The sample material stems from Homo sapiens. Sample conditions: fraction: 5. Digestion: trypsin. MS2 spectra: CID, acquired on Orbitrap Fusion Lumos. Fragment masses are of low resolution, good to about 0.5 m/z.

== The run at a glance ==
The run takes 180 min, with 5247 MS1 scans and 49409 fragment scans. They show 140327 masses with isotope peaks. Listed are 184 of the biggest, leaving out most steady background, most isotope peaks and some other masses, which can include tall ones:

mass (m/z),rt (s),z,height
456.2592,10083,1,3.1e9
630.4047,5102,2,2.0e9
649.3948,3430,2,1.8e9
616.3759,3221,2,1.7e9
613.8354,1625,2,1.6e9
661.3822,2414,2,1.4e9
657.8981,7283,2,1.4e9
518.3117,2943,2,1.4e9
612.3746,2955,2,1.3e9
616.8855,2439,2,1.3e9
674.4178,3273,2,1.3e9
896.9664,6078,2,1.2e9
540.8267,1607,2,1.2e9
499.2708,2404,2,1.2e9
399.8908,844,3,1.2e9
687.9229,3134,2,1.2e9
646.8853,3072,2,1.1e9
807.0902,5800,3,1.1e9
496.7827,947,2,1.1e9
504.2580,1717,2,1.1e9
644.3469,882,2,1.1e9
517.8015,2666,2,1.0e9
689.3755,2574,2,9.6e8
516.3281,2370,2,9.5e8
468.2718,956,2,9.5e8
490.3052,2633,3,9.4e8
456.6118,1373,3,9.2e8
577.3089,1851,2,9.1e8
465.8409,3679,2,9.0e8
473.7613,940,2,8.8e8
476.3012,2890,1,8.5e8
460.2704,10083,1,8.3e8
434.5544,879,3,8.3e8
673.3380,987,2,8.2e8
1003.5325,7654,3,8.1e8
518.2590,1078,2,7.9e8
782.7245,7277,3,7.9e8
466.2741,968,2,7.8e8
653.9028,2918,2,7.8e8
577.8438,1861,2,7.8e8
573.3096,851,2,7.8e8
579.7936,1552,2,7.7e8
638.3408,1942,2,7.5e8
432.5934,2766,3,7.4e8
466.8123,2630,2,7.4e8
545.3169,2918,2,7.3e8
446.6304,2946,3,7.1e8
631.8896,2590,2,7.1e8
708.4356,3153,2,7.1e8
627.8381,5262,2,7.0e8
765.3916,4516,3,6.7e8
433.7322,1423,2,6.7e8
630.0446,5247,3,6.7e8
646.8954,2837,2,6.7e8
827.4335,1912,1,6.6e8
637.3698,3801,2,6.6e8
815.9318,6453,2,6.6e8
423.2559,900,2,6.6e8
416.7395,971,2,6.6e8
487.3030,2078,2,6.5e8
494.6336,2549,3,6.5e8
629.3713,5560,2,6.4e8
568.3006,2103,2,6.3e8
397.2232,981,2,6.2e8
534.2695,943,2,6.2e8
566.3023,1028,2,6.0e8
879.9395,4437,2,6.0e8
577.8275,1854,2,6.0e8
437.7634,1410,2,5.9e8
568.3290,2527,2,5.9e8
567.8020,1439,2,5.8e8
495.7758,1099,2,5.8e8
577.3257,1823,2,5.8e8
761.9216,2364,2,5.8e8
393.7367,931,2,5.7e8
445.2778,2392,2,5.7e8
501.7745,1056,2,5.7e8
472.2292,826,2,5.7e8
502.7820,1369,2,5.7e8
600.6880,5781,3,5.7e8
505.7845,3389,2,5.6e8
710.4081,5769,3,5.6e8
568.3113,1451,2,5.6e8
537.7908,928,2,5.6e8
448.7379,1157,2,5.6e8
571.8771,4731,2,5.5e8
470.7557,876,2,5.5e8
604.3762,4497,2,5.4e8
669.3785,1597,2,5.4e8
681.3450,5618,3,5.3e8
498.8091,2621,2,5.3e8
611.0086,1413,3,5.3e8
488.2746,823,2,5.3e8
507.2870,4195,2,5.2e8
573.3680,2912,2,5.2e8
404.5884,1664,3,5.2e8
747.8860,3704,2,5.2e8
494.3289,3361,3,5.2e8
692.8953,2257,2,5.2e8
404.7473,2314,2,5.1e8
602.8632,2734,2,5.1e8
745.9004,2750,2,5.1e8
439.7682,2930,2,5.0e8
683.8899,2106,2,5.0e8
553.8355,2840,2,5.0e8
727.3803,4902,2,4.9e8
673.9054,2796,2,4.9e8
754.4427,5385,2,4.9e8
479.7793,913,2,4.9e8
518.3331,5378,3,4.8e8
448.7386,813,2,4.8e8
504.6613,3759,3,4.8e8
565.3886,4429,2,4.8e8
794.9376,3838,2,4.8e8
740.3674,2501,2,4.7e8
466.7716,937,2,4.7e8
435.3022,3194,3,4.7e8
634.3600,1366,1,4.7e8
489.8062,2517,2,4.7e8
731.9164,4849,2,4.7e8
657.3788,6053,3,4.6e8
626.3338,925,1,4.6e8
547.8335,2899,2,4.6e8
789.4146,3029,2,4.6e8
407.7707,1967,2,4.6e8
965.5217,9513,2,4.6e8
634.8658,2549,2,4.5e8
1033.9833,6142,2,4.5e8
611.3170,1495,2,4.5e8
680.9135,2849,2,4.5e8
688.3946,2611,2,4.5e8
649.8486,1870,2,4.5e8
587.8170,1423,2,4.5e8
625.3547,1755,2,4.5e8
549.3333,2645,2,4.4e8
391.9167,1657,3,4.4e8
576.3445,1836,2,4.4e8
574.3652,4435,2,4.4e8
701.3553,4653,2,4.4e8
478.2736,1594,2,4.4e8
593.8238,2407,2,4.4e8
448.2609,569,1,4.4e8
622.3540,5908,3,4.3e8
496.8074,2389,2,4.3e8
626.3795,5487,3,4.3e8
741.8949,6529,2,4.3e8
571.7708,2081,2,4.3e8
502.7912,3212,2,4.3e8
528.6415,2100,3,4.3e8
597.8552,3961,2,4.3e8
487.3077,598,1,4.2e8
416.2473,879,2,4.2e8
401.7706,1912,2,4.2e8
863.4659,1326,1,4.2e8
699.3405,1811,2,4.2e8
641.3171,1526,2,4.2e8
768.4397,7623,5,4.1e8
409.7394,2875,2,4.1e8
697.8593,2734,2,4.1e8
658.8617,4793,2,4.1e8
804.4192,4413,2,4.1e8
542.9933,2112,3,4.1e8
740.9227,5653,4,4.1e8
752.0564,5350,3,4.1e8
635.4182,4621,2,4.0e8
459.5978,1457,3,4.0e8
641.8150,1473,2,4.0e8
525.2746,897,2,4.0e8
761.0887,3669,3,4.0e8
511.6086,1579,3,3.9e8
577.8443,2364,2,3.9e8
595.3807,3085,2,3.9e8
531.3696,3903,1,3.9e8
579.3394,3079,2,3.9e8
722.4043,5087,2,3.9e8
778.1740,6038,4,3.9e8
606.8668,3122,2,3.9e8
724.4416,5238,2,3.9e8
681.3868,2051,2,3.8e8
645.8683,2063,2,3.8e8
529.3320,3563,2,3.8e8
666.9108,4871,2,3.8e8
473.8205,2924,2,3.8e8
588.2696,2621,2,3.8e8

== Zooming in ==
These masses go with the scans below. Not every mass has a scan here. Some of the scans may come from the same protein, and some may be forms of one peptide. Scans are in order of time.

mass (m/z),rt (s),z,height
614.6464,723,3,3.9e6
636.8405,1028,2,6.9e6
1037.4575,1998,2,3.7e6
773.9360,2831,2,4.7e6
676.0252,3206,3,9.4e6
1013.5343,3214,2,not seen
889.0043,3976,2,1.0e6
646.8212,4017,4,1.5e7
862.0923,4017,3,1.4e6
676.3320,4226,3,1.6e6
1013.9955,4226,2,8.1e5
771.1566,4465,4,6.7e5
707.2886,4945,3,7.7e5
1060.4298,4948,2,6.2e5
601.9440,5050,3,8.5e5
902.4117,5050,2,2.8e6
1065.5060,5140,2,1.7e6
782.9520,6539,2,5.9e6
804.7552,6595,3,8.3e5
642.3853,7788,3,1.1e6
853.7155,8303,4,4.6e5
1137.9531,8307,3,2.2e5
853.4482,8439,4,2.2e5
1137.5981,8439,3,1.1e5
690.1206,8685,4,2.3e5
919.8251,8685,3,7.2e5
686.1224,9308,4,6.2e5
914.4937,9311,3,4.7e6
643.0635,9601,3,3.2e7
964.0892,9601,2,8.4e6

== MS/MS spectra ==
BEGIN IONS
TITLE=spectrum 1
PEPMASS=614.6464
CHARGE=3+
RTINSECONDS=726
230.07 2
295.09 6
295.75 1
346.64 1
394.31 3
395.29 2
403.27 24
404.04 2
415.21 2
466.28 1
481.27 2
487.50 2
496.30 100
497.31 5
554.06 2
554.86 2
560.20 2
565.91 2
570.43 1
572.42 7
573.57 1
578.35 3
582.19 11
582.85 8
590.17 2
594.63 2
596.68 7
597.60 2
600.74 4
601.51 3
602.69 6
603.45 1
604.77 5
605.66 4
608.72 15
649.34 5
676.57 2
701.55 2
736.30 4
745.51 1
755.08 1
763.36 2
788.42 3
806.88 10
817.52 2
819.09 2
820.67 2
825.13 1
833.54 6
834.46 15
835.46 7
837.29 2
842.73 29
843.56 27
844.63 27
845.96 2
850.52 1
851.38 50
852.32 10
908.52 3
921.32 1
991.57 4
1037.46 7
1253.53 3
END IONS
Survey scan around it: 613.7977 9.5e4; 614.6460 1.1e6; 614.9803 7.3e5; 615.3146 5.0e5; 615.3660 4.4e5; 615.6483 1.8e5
Ranked matches: {"[+229.1629]-SSSSASDGESEGK[+229.1629]R": "very high, 99%"}
Source protein: RNA polymerase II subunit A C-terminal domain phosphatase (CTDP1, Q9Y5B0)
Peak identities: y7²⁺ = 496.30; b7 = 851.38; y5²⁺ = 403.27; p-H2O³⁺ = 608.72; b13²⁺ = 834.46; b7 13C = 852.32; y3-NH3 = 572.42; b9 = 1037.46; b5 = 649.34; b6 = 736.30; y7 = 991.57; b4 = 578.35; b11 = 1253.53; b8 = 908.52; y5-NH3 = 788.42; y13²⁺ = 763.36; b4-H2O = 560.20; y3-NH3 13C = 573.57

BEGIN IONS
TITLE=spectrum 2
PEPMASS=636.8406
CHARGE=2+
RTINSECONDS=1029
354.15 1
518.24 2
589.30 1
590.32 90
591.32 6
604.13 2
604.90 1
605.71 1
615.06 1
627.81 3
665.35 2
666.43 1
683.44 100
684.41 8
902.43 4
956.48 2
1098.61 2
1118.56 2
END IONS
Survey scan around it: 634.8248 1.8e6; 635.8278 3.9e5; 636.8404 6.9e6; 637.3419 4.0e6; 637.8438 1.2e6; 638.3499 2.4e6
Ranked matches: {"[+229.1629]-STGDPSQPVR": "high, 90%"}
Source protein: Inosine triphosphate pyrophosphatase (ITPA, Q9BY32)
Peak identities: y6 = 683.44; b4 = 590.32; y6 13C = 684.41; b4 13C = 591.32; b7 = 902.43; p-H2O²⁺ = 627.81; b9 = 1098.61; y6-H2O = 665.35

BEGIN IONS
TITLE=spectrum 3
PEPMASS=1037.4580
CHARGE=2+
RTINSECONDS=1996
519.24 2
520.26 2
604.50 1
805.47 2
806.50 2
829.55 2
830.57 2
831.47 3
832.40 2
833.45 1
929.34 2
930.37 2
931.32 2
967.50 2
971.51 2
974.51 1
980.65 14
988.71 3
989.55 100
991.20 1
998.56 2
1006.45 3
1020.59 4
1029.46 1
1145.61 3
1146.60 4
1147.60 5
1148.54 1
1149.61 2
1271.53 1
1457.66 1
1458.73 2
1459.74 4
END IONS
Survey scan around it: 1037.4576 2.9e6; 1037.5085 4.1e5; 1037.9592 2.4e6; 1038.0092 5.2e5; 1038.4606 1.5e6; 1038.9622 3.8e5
Ranked matches: {"[+229.1629]-TSSVSNPQDSVGS[+79.9663]PC[+57.0215]SR": "moderate, 65%", "[+229.1629]-TSSVSNPQDS[+79.9663]VGSPC[+57.0215]SR": "very low, 20%"}
Source protein: Paxillin (PXN, P49023)
Peak identities, taking the likeliest candidate: b9 = 1145.61; y8-H3PO4 = 831.47; y4 = 519.24; y8 = 929.34; b13-H3PO4 = 1457.66

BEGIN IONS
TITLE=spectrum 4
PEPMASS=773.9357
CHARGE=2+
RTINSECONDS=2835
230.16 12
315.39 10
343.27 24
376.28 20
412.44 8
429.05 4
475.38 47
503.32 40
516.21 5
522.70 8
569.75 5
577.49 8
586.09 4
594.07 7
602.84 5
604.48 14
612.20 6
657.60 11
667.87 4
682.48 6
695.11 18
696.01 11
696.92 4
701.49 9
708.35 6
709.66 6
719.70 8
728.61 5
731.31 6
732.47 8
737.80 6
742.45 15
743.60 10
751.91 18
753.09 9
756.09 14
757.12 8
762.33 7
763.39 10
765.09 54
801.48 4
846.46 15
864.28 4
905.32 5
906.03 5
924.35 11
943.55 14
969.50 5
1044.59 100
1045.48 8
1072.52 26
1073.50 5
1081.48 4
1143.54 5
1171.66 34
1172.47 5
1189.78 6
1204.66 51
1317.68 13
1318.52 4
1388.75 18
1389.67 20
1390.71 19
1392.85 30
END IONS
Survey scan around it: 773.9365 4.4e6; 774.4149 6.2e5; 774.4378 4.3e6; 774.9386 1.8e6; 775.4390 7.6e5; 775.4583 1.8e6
Ranked matches: {"[+229.1629]-LC[+57.0215]PTNQEVK[+229.1629]": "very high, 99%"}
Source protein: Protein TANC1 (TANC1, Q9C0D5)
Peak identities: y7 = 1044.59; p-H2O²⁺ = 765.09; y8 = 1204.66; y2 = 475.38; b2 = 503.32; b8 = 1171.66; b7 = 1072.52; b1 = 343.27; y1 = 376.28; y5 = 846.46; y3 = 604.48; b6 = 943.55; a1 = 315.39; b4 = 701.49; y7 13C = 1045.48; y4 = 732.47; b7 13C = 1073.50; y8²⁺ = 602.84; b8 13C = 1172.47; a8 = 1143.54

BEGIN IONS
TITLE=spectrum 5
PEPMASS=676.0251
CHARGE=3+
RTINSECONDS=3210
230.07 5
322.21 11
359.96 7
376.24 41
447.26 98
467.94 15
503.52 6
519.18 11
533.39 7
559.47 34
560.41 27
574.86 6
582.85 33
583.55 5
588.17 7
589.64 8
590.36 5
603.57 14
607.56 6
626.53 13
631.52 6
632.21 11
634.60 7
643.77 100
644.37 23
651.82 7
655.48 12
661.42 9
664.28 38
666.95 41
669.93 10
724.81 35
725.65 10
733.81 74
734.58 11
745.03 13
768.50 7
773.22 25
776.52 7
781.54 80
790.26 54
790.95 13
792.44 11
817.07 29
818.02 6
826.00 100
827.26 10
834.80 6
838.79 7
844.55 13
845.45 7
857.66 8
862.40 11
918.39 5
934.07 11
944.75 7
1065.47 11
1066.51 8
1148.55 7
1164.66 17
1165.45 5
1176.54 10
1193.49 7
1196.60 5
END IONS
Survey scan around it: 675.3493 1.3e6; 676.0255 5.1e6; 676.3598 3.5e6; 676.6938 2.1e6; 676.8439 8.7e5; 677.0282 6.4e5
Ranked matches: {"[+229.1629]-TSSNNNSMVSNTLAK[+229.1629]": "very high, 99%"}
Source protein: Nibrin (NBN, O60934)
Peak identities: b14²⁺ = 826.00; y2 = 447.26; b13-H2O²⁺ = 781.54; b12²⁺ = 733.81; b13²⁺ = 790.26; y1 = 376.24; b12-H2O²⁺ = 724.81; b9²⁺ = 582.85; b14-H2O²⁺ = 817.07; y4-NH3 = 644.37; b9 = 1164.66; b7²⁺ = 467.94; y6-H2O = 844.55; b10²⁺ = 626.53; b8 = 1065.47; y6 = 862.40; y4 = 661.42; b8 13C = 1066.51; b8²⁺ = 533.39; y9²⁺ = 590.36

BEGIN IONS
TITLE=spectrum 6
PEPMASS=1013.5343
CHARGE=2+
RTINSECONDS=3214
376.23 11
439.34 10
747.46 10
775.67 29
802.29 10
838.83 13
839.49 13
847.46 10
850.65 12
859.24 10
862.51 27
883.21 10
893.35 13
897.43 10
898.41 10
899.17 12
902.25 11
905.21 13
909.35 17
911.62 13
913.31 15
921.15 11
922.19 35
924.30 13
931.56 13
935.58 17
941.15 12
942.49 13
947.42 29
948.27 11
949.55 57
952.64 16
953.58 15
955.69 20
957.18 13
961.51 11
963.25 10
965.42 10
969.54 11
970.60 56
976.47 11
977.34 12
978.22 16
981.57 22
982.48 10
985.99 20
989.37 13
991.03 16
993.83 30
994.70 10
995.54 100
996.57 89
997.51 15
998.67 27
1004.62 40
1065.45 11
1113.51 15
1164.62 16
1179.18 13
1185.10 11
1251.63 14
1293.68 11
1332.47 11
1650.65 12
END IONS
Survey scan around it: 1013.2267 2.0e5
Same neutral mass as scan 5, at another charge and at about the same time. Shared peaks include scan 5's b8, b9, y1 and y6.
Ranked matches: {"[+229.1629]-TSSNNNSMVSNTLAK[+229.1629]": "high, 90%"}
Source protein: Nibrin (NBN, O60934)
Peak identities: p-H2O²⁺ = 1004.62; y5 = 775.67; y6 = 862.51; b9 = 1164.62; b10 = 1251.63; b14 = 1650.65; y10 = 1293.68; y7 = 961.51; y1 = 376.23; b8 = 1065.45; b6 = 847.46

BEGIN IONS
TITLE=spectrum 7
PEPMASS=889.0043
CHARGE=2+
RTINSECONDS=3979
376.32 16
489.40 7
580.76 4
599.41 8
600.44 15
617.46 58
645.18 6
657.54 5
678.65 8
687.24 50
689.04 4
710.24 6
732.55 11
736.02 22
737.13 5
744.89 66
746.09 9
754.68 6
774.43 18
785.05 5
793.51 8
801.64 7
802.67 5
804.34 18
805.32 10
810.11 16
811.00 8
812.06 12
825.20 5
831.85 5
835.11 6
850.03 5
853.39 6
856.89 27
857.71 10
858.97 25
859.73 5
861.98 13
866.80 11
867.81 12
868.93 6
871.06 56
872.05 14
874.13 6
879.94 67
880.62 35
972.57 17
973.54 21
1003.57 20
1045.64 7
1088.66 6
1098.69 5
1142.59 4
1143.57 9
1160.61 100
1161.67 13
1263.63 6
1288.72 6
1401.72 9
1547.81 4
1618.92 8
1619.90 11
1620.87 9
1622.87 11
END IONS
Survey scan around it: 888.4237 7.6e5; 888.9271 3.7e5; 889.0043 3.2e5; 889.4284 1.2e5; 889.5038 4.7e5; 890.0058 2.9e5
Ranked matches: {"[+229.1629]-QRMESALDQLK[+229.1629]": "very high, 99%"}
Source protein: Transaldolase (TALDO1, P37837)
Peak identities: b8 = 1160.61; p-H2O²⁺ = 879.94; y3 = 617.46; y7 = 1003.57; b4 = 774.43; y1 = 376.32; y3-NH3 = 600.44; b8 13C = 1161.67; y4 = 732.55; b8-NH3 = 1143.57; b10 = 1401.72; y3-H2O = 599.41; y2 = 489.40; b7 = 1045.64; b9 = 1288.72; y9 = 1263.63; b8-H2O = 1142.59

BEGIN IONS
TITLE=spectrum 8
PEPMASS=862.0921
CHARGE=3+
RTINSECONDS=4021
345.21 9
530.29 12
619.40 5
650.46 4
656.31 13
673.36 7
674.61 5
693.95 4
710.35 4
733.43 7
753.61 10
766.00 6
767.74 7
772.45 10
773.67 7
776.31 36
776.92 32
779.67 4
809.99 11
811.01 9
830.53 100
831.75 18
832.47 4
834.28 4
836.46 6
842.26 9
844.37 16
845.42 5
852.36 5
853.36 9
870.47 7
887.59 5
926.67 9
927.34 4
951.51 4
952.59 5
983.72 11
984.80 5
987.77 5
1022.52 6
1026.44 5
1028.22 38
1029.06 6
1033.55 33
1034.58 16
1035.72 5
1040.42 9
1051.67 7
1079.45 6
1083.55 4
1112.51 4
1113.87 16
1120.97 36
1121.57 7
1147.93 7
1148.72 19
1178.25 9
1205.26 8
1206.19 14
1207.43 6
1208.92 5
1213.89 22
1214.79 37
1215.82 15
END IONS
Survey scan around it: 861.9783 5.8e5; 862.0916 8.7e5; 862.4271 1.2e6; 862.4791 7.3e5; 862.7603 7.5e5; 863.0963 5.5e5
Ranked matches: {"[+229.1629]-DGQPYC[+57.0215]EK[+229.1629]DYHNLFSPR": "very high, 99%"}
Source protein: Paxillin (PXN, P49023)
Peak identities: y14²⁺ = 1028.22; y16²⁺ = 1120.97; b9²⁺ = 776.31; y8 = 1033.55; y9 or b15-NH3²⁺ = 1148.72; y8 13C = 1034.58; b14²⁺ = 1113.87; b12³⁺ = 656.31; b3 = 530.29; b12²⁺ = 983.72; y10²⁺ = 753.61; b5-H2O = 772.45; b13²⁺ = 1040.42; b1 = 345.21; y7-NH3 = 853.36; b11²⁺ = 926.67; y6 = 733.43; y7 = 870.47; b7 = 1079.45; y5 = 619.40

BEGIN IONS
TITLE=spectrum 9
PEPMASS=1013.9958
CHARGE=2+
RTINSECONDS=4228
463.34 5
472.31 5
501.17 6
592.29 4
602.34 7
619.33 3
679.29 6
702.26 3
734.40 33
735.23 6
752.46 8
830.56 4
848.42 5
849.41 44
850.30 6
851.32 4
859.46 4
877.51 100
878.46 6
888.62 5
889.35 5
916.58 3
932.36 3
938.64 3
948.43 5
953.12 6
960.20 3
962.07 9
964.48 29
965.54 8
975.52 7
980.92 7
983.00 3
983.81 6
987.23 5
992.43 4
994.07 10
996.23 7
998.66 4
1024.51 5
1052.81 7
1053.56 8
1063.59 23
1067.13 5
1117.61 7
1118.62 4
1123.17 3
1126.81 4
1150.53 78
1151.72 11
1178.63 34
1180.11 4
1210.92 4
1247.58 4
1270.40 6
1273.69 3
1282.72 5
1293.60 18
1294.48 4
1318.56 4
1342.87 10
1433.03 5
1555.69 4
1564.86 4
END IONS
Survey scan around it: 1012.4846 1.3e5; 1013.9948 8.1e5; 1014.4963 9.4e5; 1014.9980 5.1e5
Ranked matches: {"[+229.1629]-IEFDN[+0.9840]DADPTSESK[+229.1629]": "very high, 99%"}
Source protein: Integrin alpha-6 (ITGA6, P23229)
Peak identities: y6 = 877.51; b8 = 1150.53; b5 = 849.41; y9 = 1178.63; b4 = 734.40; b6 = 964.48; y8 = 1063.59; y10 = 1293.60; b8 13C = 1151.72; b6 13C = 965.54; y7-NH3 = 975.52; y6 13C = 878.46; b4 13C = 735.23; b5 13C = 850.30; y4 = 679.29; b2 = 472.31; y2 = 463.34; y7 = 992.43; y6-H2O = 859.46; y12 = 1555.69; y10 13C = 1294.48; b9 = 1247.58; y3 = 592.29; b3 = 619.33

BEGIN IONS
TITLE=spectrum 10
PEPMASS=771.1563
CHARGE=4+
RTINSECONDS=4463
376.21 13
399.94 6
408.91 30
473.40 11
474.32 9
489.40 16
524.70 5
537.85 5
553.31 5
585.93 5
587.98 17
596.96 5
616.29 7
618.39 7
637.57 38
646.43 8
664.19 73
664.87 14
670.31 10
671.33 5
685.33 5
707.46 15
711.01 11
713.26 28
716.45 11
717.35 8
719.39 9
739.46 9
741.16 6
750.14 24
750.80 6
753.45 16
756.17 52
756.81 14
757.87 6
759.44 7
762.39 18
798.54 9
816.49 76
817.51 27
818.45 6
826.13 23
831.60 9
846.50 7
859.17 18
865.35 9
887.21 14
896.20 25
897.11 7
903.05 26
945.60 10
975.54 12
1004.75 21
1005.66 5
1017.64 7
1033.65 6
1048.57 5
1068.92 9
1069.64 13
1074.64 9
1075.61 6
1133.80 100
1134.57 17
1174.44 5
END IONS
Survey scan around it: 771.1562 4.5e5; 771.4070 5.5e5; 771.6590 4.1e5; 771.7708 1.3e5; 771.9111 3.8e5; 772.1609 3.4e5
Ranked matches: {"[+229.1629]-TPQEYAEGSVEETK[+229.1629]EEPTEIK[+229.1629]": "very high, 99%"}
Source protein: Very large A-kinase anchor protein (CRYBG3, Q68DQ2)
Peak identities: b16²⁺ = 1133.80; y5 = 816.49; b10-H2O²⁺ = 637.57; y5²⁺ = 408.91; y5 13C = 817.51; y11²⁺ = 896.20; b13²⁺ = 826.13; b14²⁺ = 1004.75; y2 = 489.40; y1 = 376.21; b11²⁺ = 711.01; y6²⁺ = 473.40; y6 or y12²⁺ = 945.60; b15²⁺ = 1068.92; y5-H2O = 798.54; y10²⁺ = 831.60; y7 = 1074.64; y4 = 719.39; b10²⁺ = 646.43; y3 = 618.39; y14²⁺ = 1017.64; y7 13C = 1075.61; b7 = 1048.57; b4 = 685.33; y7²⁺ = 537.85

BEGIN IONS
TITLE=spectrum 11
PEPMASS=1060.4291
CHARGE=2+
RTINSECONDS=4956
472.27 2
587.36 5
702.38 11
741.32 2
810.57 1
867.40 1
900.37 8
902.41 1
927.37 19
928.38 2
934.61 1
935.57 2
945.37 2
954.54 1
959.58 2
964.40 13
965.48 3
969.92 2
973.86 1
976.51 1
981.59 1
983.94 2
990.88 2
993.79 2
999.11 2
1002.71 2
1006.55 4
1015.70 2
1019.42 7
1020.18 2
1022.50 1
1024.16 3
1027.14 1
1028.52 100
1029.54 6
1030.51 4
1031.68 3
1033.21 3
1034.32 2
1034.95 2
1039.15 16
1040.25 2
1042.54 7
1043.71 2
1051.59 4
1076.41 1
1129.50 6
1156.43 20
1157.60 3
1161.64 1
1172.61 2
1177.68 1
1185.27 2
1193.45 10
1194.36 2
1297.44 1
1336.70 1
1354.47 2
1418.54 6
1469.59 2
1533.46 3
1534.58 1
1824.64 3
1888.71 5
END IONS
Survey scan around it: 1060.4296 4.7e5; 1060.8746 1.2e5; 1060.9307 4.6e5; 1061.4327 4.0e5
Ranked matches: {"[+229.1629]-IEDDM[+15.9949]DGGDWSFC[+57.0215]DGR": "very high, 99%"}
Source protein: Integrin alpha-6 (ITGA6, P23229)
Peak identities: y10 = 1156.43; y7 = 927.37; b6 = 964.40; b4 = 702.38; b9 = 1193.45; y8 = 1042.54; y12 = 1418.54; b14 = 1888.71; b3 = 587.36; p-H2O²⁺ = 1051.59; b6 13C = 965.48; y10 13C = 1157.60; y13 = 1533.46; b9 13C = 1194.36; y8 13C = 1043.71; y7 13C = 928.38; y6 = 741.32; b2 = 472.27; y13 13C = 1534.58

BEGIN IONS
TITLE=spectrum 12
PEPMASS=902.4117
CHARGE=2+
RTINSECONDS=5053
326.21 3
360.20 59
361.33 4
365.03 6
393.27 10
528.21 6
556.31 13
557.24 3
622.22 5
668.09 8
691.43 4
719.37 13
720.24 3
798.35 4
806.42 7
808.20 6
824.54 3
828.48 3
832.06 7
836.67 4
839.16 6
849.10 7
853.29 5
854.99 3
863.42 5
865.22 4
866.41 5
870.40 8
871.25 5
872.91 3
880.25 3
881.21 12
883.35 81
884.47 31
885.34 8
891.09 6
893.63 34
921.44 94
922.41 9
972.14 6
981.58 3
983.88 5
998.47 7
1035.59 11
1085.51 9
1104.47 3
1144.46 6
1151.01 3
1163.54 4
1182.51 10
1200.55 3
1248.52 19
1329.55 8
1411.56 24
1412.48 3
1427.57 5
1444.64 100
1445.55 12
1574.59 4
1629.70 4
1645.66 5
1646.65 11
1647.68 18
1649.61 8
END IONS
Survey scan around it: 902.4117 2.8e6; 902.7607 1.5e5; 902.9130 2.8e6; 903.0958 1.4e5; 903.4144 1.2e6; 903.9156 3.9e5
Ranked matches: {"[+229.1629]-YYYSDNFFDGQR": "very high, 99%"}
Source protein: Protein salvador homolog 1 (SAV1, Q9H4B6)
Peak identities: b9 = 1444.64; b5 = 921.44; y7 = 883.35; y3 = 360.20; p-H2O²⁺ = 893.63; y7 13C = 884.47; y11 = 1411.56; y10 = 1248.52; b2 = 556.31; b3 = 719.37; b9 13C = 1445.55; b6 = 1035.59; b7 = 1182.51; b1 = 393.27; y9 = 1085.51; b5 13C = 922.41; b8 = 1329.55; b4 = 806.42; y8 = 998.47; y7-NH3 = 866.41; b9-NH3 = 1427.57; y5 = 622.22; y3 13C = 361.33; a3 = 691.43; b11 = 1629.70; b3 13C = 720.24; y11 13C = 1412.48; b2 13C = 557.24

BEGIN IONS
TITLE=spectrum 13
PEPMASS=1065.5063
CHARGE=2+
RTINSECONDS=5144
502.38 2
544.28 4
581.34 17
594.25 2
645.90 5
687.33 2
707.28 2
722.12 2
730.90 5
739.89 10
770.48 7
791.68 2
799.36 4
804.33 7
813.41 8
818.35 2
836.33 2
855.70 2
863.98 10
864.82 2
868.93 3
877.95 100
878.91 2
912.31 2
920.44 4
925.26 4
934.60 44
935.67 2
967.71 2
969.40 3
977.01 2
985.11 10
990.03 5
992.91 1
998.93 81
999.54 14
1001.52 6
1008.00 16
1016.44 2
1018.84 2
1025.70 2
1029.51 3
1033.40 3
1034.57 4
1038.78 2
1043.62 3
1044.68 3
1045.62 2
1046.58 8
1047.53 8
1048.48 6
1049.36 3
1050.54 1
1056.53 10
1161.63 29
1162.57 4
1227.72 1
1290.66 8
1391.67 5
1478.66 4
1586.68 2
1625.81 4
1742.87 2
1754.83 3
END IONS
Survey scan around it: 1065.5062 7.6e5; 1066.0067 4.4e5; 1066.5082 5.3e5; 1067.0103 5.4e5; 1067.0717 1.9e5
Ranked matches: {"[+229.1629]-SARPELYDETSFELED": "very high, 99%"}
Source protein: Serine palmitoyltransferase 3 (SPTLC3, Q9NUV7)
Peak identities: b13²⁺ = 877.95; b15²⁺ = 998.93; b14²⁺ = 934.60; b8 = 1161.63; b8²⁺ = 581.34; p-H2O²⁺ = 1056.53; b11²⁺ = 739.89; b12²⁺ = 813.41; b7 = 1046.58; b9 = 1290.66; b5 = 770.48; b10 = 1391.67; b12 = 1625.81; b8 13C = 1162.57; b11 = 1478.66; b3 = 544.28; b13 = 1754.83; b7-NH3 = 1029.51; y8 = 969.40

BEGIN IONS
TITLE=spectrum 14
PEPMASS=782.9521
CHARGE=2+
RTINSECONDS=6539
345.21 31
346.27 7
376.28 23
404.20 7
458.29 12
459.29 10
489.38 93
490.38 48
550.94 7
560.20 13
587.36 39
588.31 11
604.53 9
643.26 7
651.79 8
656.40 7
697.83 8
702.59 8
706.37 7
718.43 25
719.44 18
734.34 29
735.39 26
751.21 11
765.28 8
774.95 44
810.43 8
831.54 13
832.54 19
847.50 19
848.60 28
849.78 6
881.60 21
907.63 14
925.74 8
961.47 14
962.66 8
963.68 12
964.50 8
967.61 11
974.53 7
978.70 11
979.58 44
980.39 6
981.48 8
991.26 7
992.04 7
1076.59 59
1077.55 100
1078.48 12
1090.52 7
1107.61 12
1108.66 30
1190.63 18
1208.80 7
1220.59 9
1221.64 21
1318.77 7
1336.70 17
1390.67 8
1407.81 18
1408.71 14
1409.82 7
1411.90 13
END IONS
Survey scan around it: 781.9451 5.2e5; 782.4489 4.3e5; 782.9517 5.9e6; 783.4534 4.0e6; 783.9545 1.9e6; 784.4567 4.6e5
Ranked matches: {"[+229.1629]-DIEFLNDIK[+229.1629]": "very high, 99%"}
Source protein: tRNA pseudouridine synthase Pus10 (PUS10, Q3MIT2)
Peak identities: y2 = 489.38; b7 = 1076.59; b3 = 587.36; b1 = 345.21; b4 = 734.34; y4 = 718.43; y1 = 376.28; b5 = 847.50; b6 = 961.47; y5 = 831.54; y7 = 1107.61; b2 = 458.29; y6 = 978.70; b3 13C = 588.31; y8 = 1220.59; y3 = 604.53; b6 13C = 962.66; y7-NH3 = 1090.52; a4 = 706.37

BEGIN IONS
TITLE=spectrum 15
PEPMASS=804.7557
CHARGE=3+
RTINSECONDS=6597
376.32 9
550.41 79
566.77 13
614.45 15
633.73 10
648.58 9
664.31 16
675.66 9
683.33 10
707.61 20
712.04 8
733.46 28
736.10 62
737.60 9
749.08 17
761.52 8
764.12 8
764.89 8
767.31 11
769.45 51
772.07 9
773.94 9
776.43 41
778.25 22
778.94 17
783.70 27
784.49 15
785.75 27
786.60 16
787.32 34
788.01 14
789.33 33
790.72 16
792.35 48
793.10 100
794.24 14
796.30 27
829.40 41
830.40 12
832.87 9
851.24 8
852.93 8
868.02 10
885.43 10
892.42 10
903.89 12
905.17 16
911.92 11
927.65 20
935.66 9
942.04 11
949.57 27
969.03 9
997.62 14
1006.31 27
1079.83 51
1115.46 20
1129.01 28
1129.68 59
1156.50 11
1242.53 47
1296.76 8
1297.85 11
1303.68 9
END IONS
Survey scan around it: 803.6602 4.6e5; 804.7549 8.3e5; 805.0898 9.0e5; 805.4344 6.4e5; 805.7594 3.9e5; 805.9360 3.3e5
Ranked matches: {"[+229.1629]-GLRDEALDQVSGIPGC[+57.0215]IFVH": "very high, 99%"}
Source protein: MYG1 exonuclease (MYG1, Q9HB07)
Peak identities: b8²⁺ = 550.41; b12²⁺ = 736.10; b18²⁺ = 1079.83; b13²⁺ = 792.35; y7 = 829.40; b19²⁺ = 1129.01; b17²⁺ = 1006.31; b16²⁺ = 949.57; b11²⁺ = 707.61; b10²⁺ = 664.31; b9²⁺ = 614.45; y7 13C = 830.40; y12-NH3 = 1296.76

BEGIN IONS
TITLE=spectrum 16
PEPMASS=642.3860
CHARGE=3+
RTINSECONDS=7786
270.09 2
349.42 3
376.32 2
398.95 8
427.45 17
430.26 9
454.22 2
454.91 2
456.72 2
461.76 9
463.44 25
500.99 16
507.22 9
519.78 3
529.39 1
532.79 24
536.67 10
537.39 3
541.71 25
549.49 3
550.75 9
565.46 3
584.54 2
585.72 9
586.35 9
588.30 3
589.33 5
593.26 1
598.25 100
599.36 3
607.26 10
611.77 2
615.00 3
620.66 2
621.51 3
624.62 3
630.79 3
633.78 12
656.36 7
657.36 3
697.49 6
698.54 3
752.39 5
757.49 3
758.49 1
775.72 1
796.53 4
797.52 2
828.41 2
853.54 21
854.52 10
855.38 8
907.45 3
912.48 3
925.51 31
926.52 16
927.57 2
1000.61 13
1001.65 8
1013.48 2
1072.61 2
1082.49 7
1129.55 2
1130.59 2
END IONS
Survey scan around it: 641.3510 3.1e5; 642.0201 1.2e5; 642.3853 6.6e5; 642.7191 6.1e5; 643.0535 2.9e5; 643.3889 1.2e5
Ranked matches: {"[+229.1629]-IGVVVVGFPATPLAEAR": "very high, 99%"}
Source protein: Serine palmitoyltransferase 3 (SPTLC3, Q9NUV7)
Peak identities: b4 = 598.25; y9 = 925.51; y9²⁺ = 463.44; b7 = 853.54; b7²⁺ = 427.45; b8²⁺ = 500.99; y9 13C = 926.52; b8 = 1000.61; y10²⁺ = 536.67; b7 13C = 854.52; b6²⁺ = 398.95; b8 13C = 1001.65; y6 = 656.36; b5 = 697.49; b6 = 796.53; y11²⁺ = 565.46; b9²⁺ = 549.49; b4 13C = 599.36; y12²⁺ = 615.00; y6 13C = 657.36; y9-H2O = 907.45; b5 13C = 698.54; y7 = 757.49; y9-H2O²⁺ = 454.22; y8 = 828.41; b6 13C = 797.52; y11 = 1129.55; y10 = 1072.61; y11 13C = 1130.59; y7 13C = 758.49

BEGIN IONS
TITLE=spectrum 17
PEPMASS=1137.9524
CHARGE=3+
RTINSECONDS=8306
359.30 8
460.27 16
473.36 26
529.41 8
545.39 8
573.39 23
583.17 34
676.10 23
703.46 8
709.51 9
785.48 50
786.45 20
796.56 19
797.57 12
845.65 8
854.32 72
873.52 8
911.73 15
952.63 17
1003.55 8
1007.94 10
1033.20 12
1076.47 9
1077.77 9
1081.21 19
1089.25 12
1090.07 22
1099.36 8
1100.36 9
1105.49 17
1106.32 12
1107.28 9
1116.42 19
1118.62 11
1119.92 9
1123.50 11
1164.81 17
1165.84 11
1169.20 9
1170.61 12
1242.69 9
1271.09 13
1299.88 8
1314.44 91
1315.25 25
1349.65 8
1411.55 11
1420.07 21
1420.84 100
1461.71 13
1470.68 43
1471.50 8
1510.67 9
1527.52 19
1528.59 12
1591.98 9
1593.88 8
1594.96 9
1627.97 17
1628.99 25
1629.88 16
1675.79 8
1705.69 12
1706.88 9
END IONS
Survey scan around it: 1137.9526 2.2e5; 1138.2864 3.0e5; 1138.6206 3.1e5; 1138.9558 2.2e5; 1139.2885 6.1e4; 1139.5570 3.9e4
Ranked matches: {"[+229.1629]-ETLPDSGFSANIEDINEADLVRPLLPK[+229.1629]": "very high, 99%"}
Source protein: Protein SON (SON, P18583)
Peak identities: y22²⁺ = 1314.44; y13²⁺ = 854.32; b5 = 785.48; b25²⁺ = 1470.68; y8²⁺ = 583.17; y2 = 473.36; y10²⁺ = 676.10; b3 = 573.39; y17²⁺ = 1090.07; b5 13C = 786.45; y26²⁺ = 1527.52; y5 = 796.56; y8 = 1164.81; y6 = 952.63; b2 = 460.27; y14²⁺ = 911.73; b12 = 1461.71; y21²⁺ = 1271.09; y5 13C = 797.57; b14 = 1705.69; y8 13C = 1165.84; b14 13C = 1706.88; y12 13C = 1594.96; b8 = 1076.47; y12 = 1593.88; a3 = 545.39; b22-H2O²⁺ = 1299.88

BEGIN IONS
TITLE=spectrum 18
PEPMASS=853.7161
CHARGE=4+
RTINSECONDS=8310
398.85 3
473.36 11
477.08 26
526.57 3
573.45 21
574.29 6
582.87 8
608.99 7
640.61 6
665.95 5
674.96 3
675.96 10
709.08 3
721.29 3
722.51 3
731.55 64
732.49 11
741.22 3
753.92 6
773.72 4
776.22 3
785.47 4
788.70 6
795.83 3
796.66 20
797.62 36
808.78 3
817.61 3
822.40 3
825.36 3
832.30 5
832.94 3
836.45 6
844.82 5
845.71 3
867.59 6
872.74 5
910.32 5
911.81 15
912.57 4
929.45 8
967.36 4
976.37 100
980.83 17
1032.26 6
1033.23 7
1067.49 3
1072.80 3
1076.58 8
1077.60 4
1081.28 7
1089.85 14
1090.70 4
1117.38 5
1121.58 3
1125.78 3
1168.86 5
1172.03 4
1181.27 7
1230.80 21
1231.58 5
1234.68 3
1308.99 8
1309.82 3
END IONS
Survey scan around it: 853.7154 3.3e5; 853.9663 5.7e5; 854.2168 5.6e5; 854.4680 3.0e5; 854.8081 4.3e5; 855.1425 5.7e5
Same neutral mass as scan 17, in a different charge state and at about the same time. The peaks in common include that scan's b3, b5, b8, y2, y5, y10²⁺, y14²⁺ and y17²⁺.
Ranked matches: {"[+229.1629]-ETLPDSGFSANIEDINEADLVRPLLPK[+229.1629]": "very high, 99%"}
Source protein: Protein SON (SON, P18583)
Peak identities: y15²⁺ = 976.37; b12²⁺ = 731.55; y12²⁺ = 797.62; y6²⁺ = 477.08; b3 = 573.45; b21²⁺ = 1230.80; y5 = 796.66; y14²⁺ = 911.81; y17²⁺ = 1089.85; y2 = 473.36; y10²⁺ = 675.96; b7 = 929.45; b8 = 1076.58; b20²⁺ = 1181.27; b3 13C = 574.29; y19²⁺ = 1168.86; b8 13C = 1077.60; b5 = 785.47; b10 = 1234.68

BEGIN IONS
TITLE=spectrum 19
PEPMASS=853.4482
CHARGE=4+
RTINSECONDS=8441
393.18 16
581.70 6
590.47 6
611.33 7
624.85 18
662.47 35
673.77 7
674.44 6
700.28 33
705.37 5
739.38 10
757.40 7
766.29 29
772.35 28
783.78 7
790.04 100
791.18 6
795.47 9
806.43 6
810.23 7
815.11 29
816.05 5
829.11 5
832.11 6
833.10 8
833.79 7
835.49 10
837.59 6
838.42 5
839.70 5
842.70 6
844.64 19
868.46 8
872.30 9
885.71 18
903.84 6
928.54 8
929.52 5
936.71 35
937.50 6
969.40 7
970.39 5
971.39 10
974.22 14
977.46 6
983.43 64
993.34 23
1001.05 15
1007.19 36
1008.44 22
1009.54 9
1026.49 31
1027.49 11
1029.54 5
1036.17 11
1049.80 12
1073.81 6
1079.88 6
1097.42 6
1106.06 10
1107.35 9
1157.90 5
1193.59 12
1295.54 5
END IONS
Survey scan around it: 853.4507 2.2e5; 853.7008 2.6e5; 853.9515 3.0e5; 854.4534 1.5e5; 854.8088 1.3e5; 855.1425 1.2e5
Ranked matches: {"[+229.1629]-K[+229.1629]EIEVDSSPSVLEILDTAGTEQFASMR": "very high, 99%"}
Source protein: Ras-related protein Rap-2a (RAP2A, P10114) (or a close relative)
Peak identities: b13²⁺ = 936.71; y9 = 1026.49; b10²⁺ = 766.29; b14²⁺ = 993.34; y3 = 393.18; b15²⁺ = 1049.80; b18²⁺ = 1193.59; y9 13C = 1027.49; y6 = 739.38; b12²⁺ = 872.30; b16²⁺ = 1107.35; y7 = 868.46; y5 = 611.33; y8 = 969.40; y10 = 1097.42; b17²⁺ = 1157.90; y12-H2O = 1295.54; y8 13C = 970.39

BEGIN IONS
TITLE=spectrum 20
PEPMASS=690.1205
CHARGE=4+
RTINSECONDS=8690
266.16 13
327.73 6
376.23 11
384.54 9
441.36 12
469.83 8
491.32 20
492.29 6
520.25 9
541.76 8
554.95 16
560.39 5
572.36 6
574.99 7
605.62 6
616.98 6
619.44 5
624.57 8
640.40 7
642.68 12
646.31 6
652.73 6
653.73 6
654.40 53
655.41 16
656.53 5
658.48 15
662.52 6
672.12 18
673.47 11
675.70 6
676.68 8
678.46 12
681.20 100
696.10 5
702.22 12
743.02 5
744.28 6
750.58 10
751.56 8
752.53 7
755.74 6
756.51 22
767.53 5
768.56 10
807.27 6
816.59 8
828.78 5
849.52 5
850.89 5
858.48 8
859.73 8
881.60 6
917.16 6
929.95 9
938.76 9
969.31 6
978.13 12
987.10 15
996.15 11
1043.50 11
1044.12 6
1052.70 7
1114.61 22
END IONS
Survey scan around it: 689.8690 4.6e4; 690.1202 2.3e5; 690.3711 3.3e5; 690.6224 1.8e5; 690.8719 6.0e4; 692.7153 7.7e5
Ranked matches: {"[+229.1629]-LLAQLLGTSEEDSM[+15.9949]VGTLYDK[+229.1629]": "very high, 99%"}
Source protein: MYG1 exonuclease (MYG1, Q9HB07)
Peak identities: y3 = 654.40; y2 = 491.32; y10-H2O²⁺ = 678.46; b6²⁺ = 441.36; b17²⁺ = 996.15; y1 = 376.23; b5-H2O or b12²⁺ = 750.58; b5 = 768.56; b7 or y15²⁺ = 938.76; y15-H2O²⁺ = 929.95; y12²⁺ = 816.59; b14-H2O²⁺ = 858.48; b15²⁺ = 917.16; b6 = 881.60; y3²⁺ = 327.73; y2 13C = 492.29; b10-H2O²⁺ = 619.44; y4 = 767.53

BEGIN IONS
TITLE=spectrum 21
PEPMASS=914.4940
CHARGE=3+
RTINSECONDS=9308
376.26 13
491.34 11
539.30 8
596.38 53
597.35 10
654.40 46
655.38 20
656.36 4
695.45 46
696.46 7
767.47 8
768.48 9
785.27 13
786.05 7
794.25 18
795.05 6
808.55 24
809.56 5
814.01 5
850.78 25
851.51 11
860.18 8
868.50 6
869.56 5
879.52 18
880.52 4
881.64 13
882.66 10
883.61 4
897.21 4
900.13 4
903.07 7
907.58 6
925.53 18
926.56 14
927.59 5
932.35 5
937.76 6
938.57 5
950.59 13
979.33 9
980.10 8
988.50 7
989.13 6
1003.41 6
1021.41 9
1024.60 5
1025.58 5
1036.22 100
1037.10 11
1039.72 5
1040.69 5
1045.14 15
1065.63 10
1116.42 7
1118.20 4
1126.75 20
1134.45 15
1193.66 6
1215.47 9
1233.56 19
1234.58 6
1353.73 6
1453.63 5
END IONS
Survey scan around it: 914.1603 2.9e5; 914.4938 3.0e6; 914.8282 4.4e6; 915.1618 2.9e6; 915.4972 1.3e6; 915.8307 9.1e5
Against scan 20, this peptide measures about 15.99 Da lighter. The peaks in common include scan 20's b5, b6, y1, y2, y3 and y4. Moved by the same mass, divided by the ion's charge: scan 20's y12²⁺ to 808.55.
Ranked matches: {"[+229.1629]-LLAQLLGTSEEDSMVGTLYDK[+229.1629]": "very high, 99%"}
Source protein: MYG1 exonuclease (MYG1, Q9HB07)
Peak identities: y3 = 654.40; y12²⁺ = 808.55; b9 = 1126.75; y6 = 925.53; b13²⁺ = 794.25; y1 = 376.26; b6 = 881.64; y5-NH3 = 851.51; y2 = 491.34; b17-H2O²⁺ or y16-NH3²⁺ = 979.33; b5 = 768.48; y4 = 767.47; b16²⁺ = 937.76; y5 = 868.50; y6-H2O = 907.58; b8 = 1039.72; y7 = 1024.60; b15-H2O²⁺ = 900.13

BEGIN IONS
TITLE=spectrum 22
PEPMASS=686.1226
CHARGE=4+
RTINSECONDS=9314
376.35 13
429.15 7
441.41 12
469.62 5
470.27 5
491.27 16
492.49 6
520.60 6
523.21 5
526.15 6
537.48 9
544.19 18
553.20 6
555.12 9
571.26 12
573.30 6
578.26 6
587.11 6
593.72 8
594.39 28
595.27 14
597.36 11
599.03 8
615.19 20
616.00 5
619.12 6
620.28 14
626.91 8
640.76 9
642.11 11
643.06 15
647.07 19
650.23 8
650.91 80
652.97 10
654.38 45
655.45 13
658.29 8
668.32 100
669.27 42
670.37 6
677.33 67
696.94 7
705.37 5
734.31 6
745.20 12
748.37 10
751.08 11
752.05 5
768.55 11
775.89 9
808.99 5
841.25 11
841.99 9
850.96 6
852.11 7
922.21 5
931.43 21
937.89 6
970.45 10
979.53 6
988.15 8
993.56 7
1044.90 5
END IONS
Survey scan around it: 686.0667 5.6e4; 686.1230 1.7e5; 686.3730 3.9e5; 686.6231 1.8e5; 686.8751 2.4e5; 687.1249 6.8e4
The same neutral mass as scan 21, at another charge and at about the same time. The peaks in common include scan 21's b5, y1, y2 and y3.
Ranked matches: {"[+229.1629]-LLAQLLGTSEEDSMVGTLYDK[+229.1629]": "high, 90%"}
Source protein: MYG1 exonuclease (MYG1, Q9HB07)
Peak identities: y3 = 654.38; y15²⁺ = 931.43; y2 = 491.27; y1 = 376.35; b5 = 768.55; b17²⁺ = 988.15; y13²⁺ = 852.11

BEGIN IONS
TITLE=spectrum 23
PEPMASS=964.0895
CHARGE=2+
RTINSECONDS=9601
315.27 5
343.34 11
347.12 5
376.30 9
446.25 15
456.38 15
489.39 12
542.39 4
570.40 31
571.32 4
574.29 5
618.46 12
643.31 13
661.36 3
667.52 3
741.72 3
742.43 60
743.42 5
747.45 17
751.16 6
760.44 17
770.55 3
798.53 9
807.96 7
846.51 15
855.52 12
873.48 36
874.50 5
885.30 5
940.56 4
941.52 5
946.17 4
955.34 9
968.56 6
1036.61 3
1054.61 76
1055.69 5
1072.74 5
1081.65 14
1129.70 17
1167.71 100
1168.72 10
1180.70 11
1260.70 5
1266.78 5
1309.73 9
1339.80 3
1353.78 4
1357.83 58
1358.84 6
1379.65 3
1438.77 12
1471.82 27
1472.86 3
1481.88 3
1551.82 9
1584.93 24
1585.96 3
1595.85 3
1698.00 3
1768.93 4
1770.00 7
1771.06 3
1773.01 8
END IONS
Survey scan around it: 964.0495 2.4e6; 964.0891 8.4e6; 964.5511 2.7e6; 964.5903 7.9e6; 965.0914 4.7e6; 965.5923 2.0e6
Ranked matches: {"[+229.1629]-IINPMGLLVEELK[+229.1629]": "very high, 99%"}
Source protein: Large ribosomal subunit protein mL44 (MRPL44, Q9H9J2)
Peak identities: y10 = 1357.83; b3 = 570.40; y11 = 1471.82; y12 = 1584.93; y8 = 1129.70; y4 = 747.45; b2 = 456.38; y5 = 846.51; b8 = 1081.65; b6 = 855.52; b11 = 1438.77; y3 = 618.46; y2 = 489.39; b1 = 343.34; b9 = 1180.70; b5 = 798.53; y1 = 376.30; b10 = 1309.73; b12 = 1551.82; p-H2O²⁺ = 955.34; y10 13C = 1358.84; b7 = 968.56; y9 = 1260.70; y7 = 1072.74; y6-H2O = 941.52; a1 = 315.27; b3 13C = 571.32; a7 = 940.56; a3 = 542.39; b4 = 667.52; y11 13C = 1472.86; y12 13C = 1585.96; y10-H2O = 1339.80; a5 = 770.55

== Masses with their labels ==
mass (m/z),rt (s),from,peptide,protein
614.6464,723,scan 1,[+229.1629]-SSSSASDGESEGK[+229.1629]R,CTDP1
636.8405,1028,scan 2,[+229.1629]-STGDPSQPVR,ITPA
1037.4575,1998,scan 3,[+229.1629]-TSSVSNPQDSVGS[+79.9663]PC[+57.0215]SR (site uncertain),PXN
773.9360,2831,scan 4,[+229.1629]-LC[+57.0215]PTNQEVK[+229.1629],TANC1
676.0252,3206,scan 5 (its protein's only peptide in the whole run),[+229.1629]-TSSNNNSMVSNTLAK[+229.1629],NBN (rests on one peptide)
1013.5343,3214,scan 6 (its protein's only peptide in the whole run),[+229.1629]-TSSNNNSMVSNTLAK[+229.1629],NBN (rests on one peptide)
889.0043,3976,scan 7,[+229.1629]-QRMESALDQLK[+229.1629],TALDO1
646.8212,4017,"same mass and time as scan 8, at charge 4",[+229.1629]-DGQPYC[+57.0215]EK[+229.1629]DYHNLFSPR,PXN
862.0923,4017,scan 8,[+229.1629]-DGQPYC[+57.0215]EK[+229.1629]DYHNLFSPR,PXN
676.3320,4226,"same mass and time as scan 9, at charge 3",[+229.1629]-IEFDN[+0.9840]DADPTSESK[+229.1629],ITGA6
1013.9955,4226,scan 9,[+229.1629]-IEFDN[+0.9840]DADPTSESK[+229.1629],ITGA6
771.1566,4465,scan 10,[+229.1629]-TPQEYAEGSVEETK[+229.1629]EEPTEIK[+229.1629],CRYBG3
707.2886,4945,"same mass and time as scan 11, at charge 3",[+229.1629]-IEDDM[+15.9949]DGGDWSFC[+57.0215]DGR,ITGA6
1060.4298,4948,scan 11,[+229.1629]-IEDDM[+15.9949]DGGDWSFC[+57.0215]DGR,ITGA6
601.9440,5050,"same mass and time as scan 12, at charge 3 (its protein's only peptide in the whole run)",[+229.1629]-YYYSDNFFDGQR,SAV1 (rests on one peptide)
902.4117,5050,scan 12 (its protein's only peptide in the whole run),[+229.1629]-YYYSDNFFDGQR,SAV1 (rests on one peptide)
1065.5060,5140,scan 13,[+229.1629]-SARPELYDETSFELED,SPTLC3
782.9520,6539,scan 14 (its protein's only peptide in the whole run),[+229.1629]-DIEFLNDIK[+229.1629],PUS10 (rests on one peptide)
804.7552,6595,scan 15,[+229.1629]-GLRDEALDQVSGIPGC[+57.0215]IFVH,MYG1
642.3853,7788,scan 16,[+229.1629]-IGVVVVGFPATPLAEAR,SPTLC3
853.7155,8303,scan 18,[+229.1629]-ETLPDSGFSANIEDINEADLVRPLLPK[+229.1629],SON
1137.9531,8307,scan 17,[+229.1629]-ETLPDSGFSANIEDINEADLVRPLLPK[+229.1629],SON
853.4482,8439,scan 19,[+229.1629]-K[+229.1629]EIEVDSSPSVLEILDTAGTEQFASMR,RAP2A (or a close relative)
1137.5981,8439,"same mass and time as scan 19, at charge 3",[+229.1629]-K[+229.1629]EIEVDSSPSVLEILDTAGTEQFASMR,RAP2A (or a close relative)
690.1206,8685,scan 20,[+229.1629]-LLAQLLGTSEEDSM[+15.9949]VGTLYDK[+229.1629],MYG1
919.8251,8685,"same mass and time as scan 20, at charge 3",[+229.1629]-LLAQLLGTSEEDSM[+15.9949]VGTLYDK[+229.1629],MYG1
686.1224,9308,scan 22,[+229.1629]-LLAQLLGTSEEDSMVGTLYDK[+229.1629],MYG1
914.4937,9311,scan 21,[+229.1629]-LLAQLLGTSEEDSMVGTLYDK[+229.1629],MYG1
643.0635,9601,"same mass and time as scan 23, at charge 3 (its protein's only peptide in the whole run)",[+229.1629]-IINPMGLLVEELK[+229.1629],MRPL44 (rests on one peptide)
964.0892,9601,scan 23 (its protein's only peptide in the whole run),[+229.1629]-IINPMGLLVEELK[+229.1629],MRPL44 (rests on one peptide)

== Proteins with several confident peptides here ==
- Scans 3 and 8: 2 peptides of Paxillin (PXN, P49023). These scans cover residues 94-110 and 400-416 of its 591 residues.
- Scans 9 and 11: 2 peptides of Integrin alpha-6 (ITGA6, P23229). These scans cover residues 97-110 and 163-178 of its 1130 residues.
- Scans 13 and 16: 2 peptides of Serine palmitoyltransferase 3 (SPTLC3, Q9NUV7). These scans cover residues 483-499 and 537-552 of its 552 residues.
- Scans 15, 20, 21 and 22: 2 peptides of MYG1 exonuclease (MYG1, Q9HB07). These scans cover residues 143-163 and 325-344 of its 376 residues.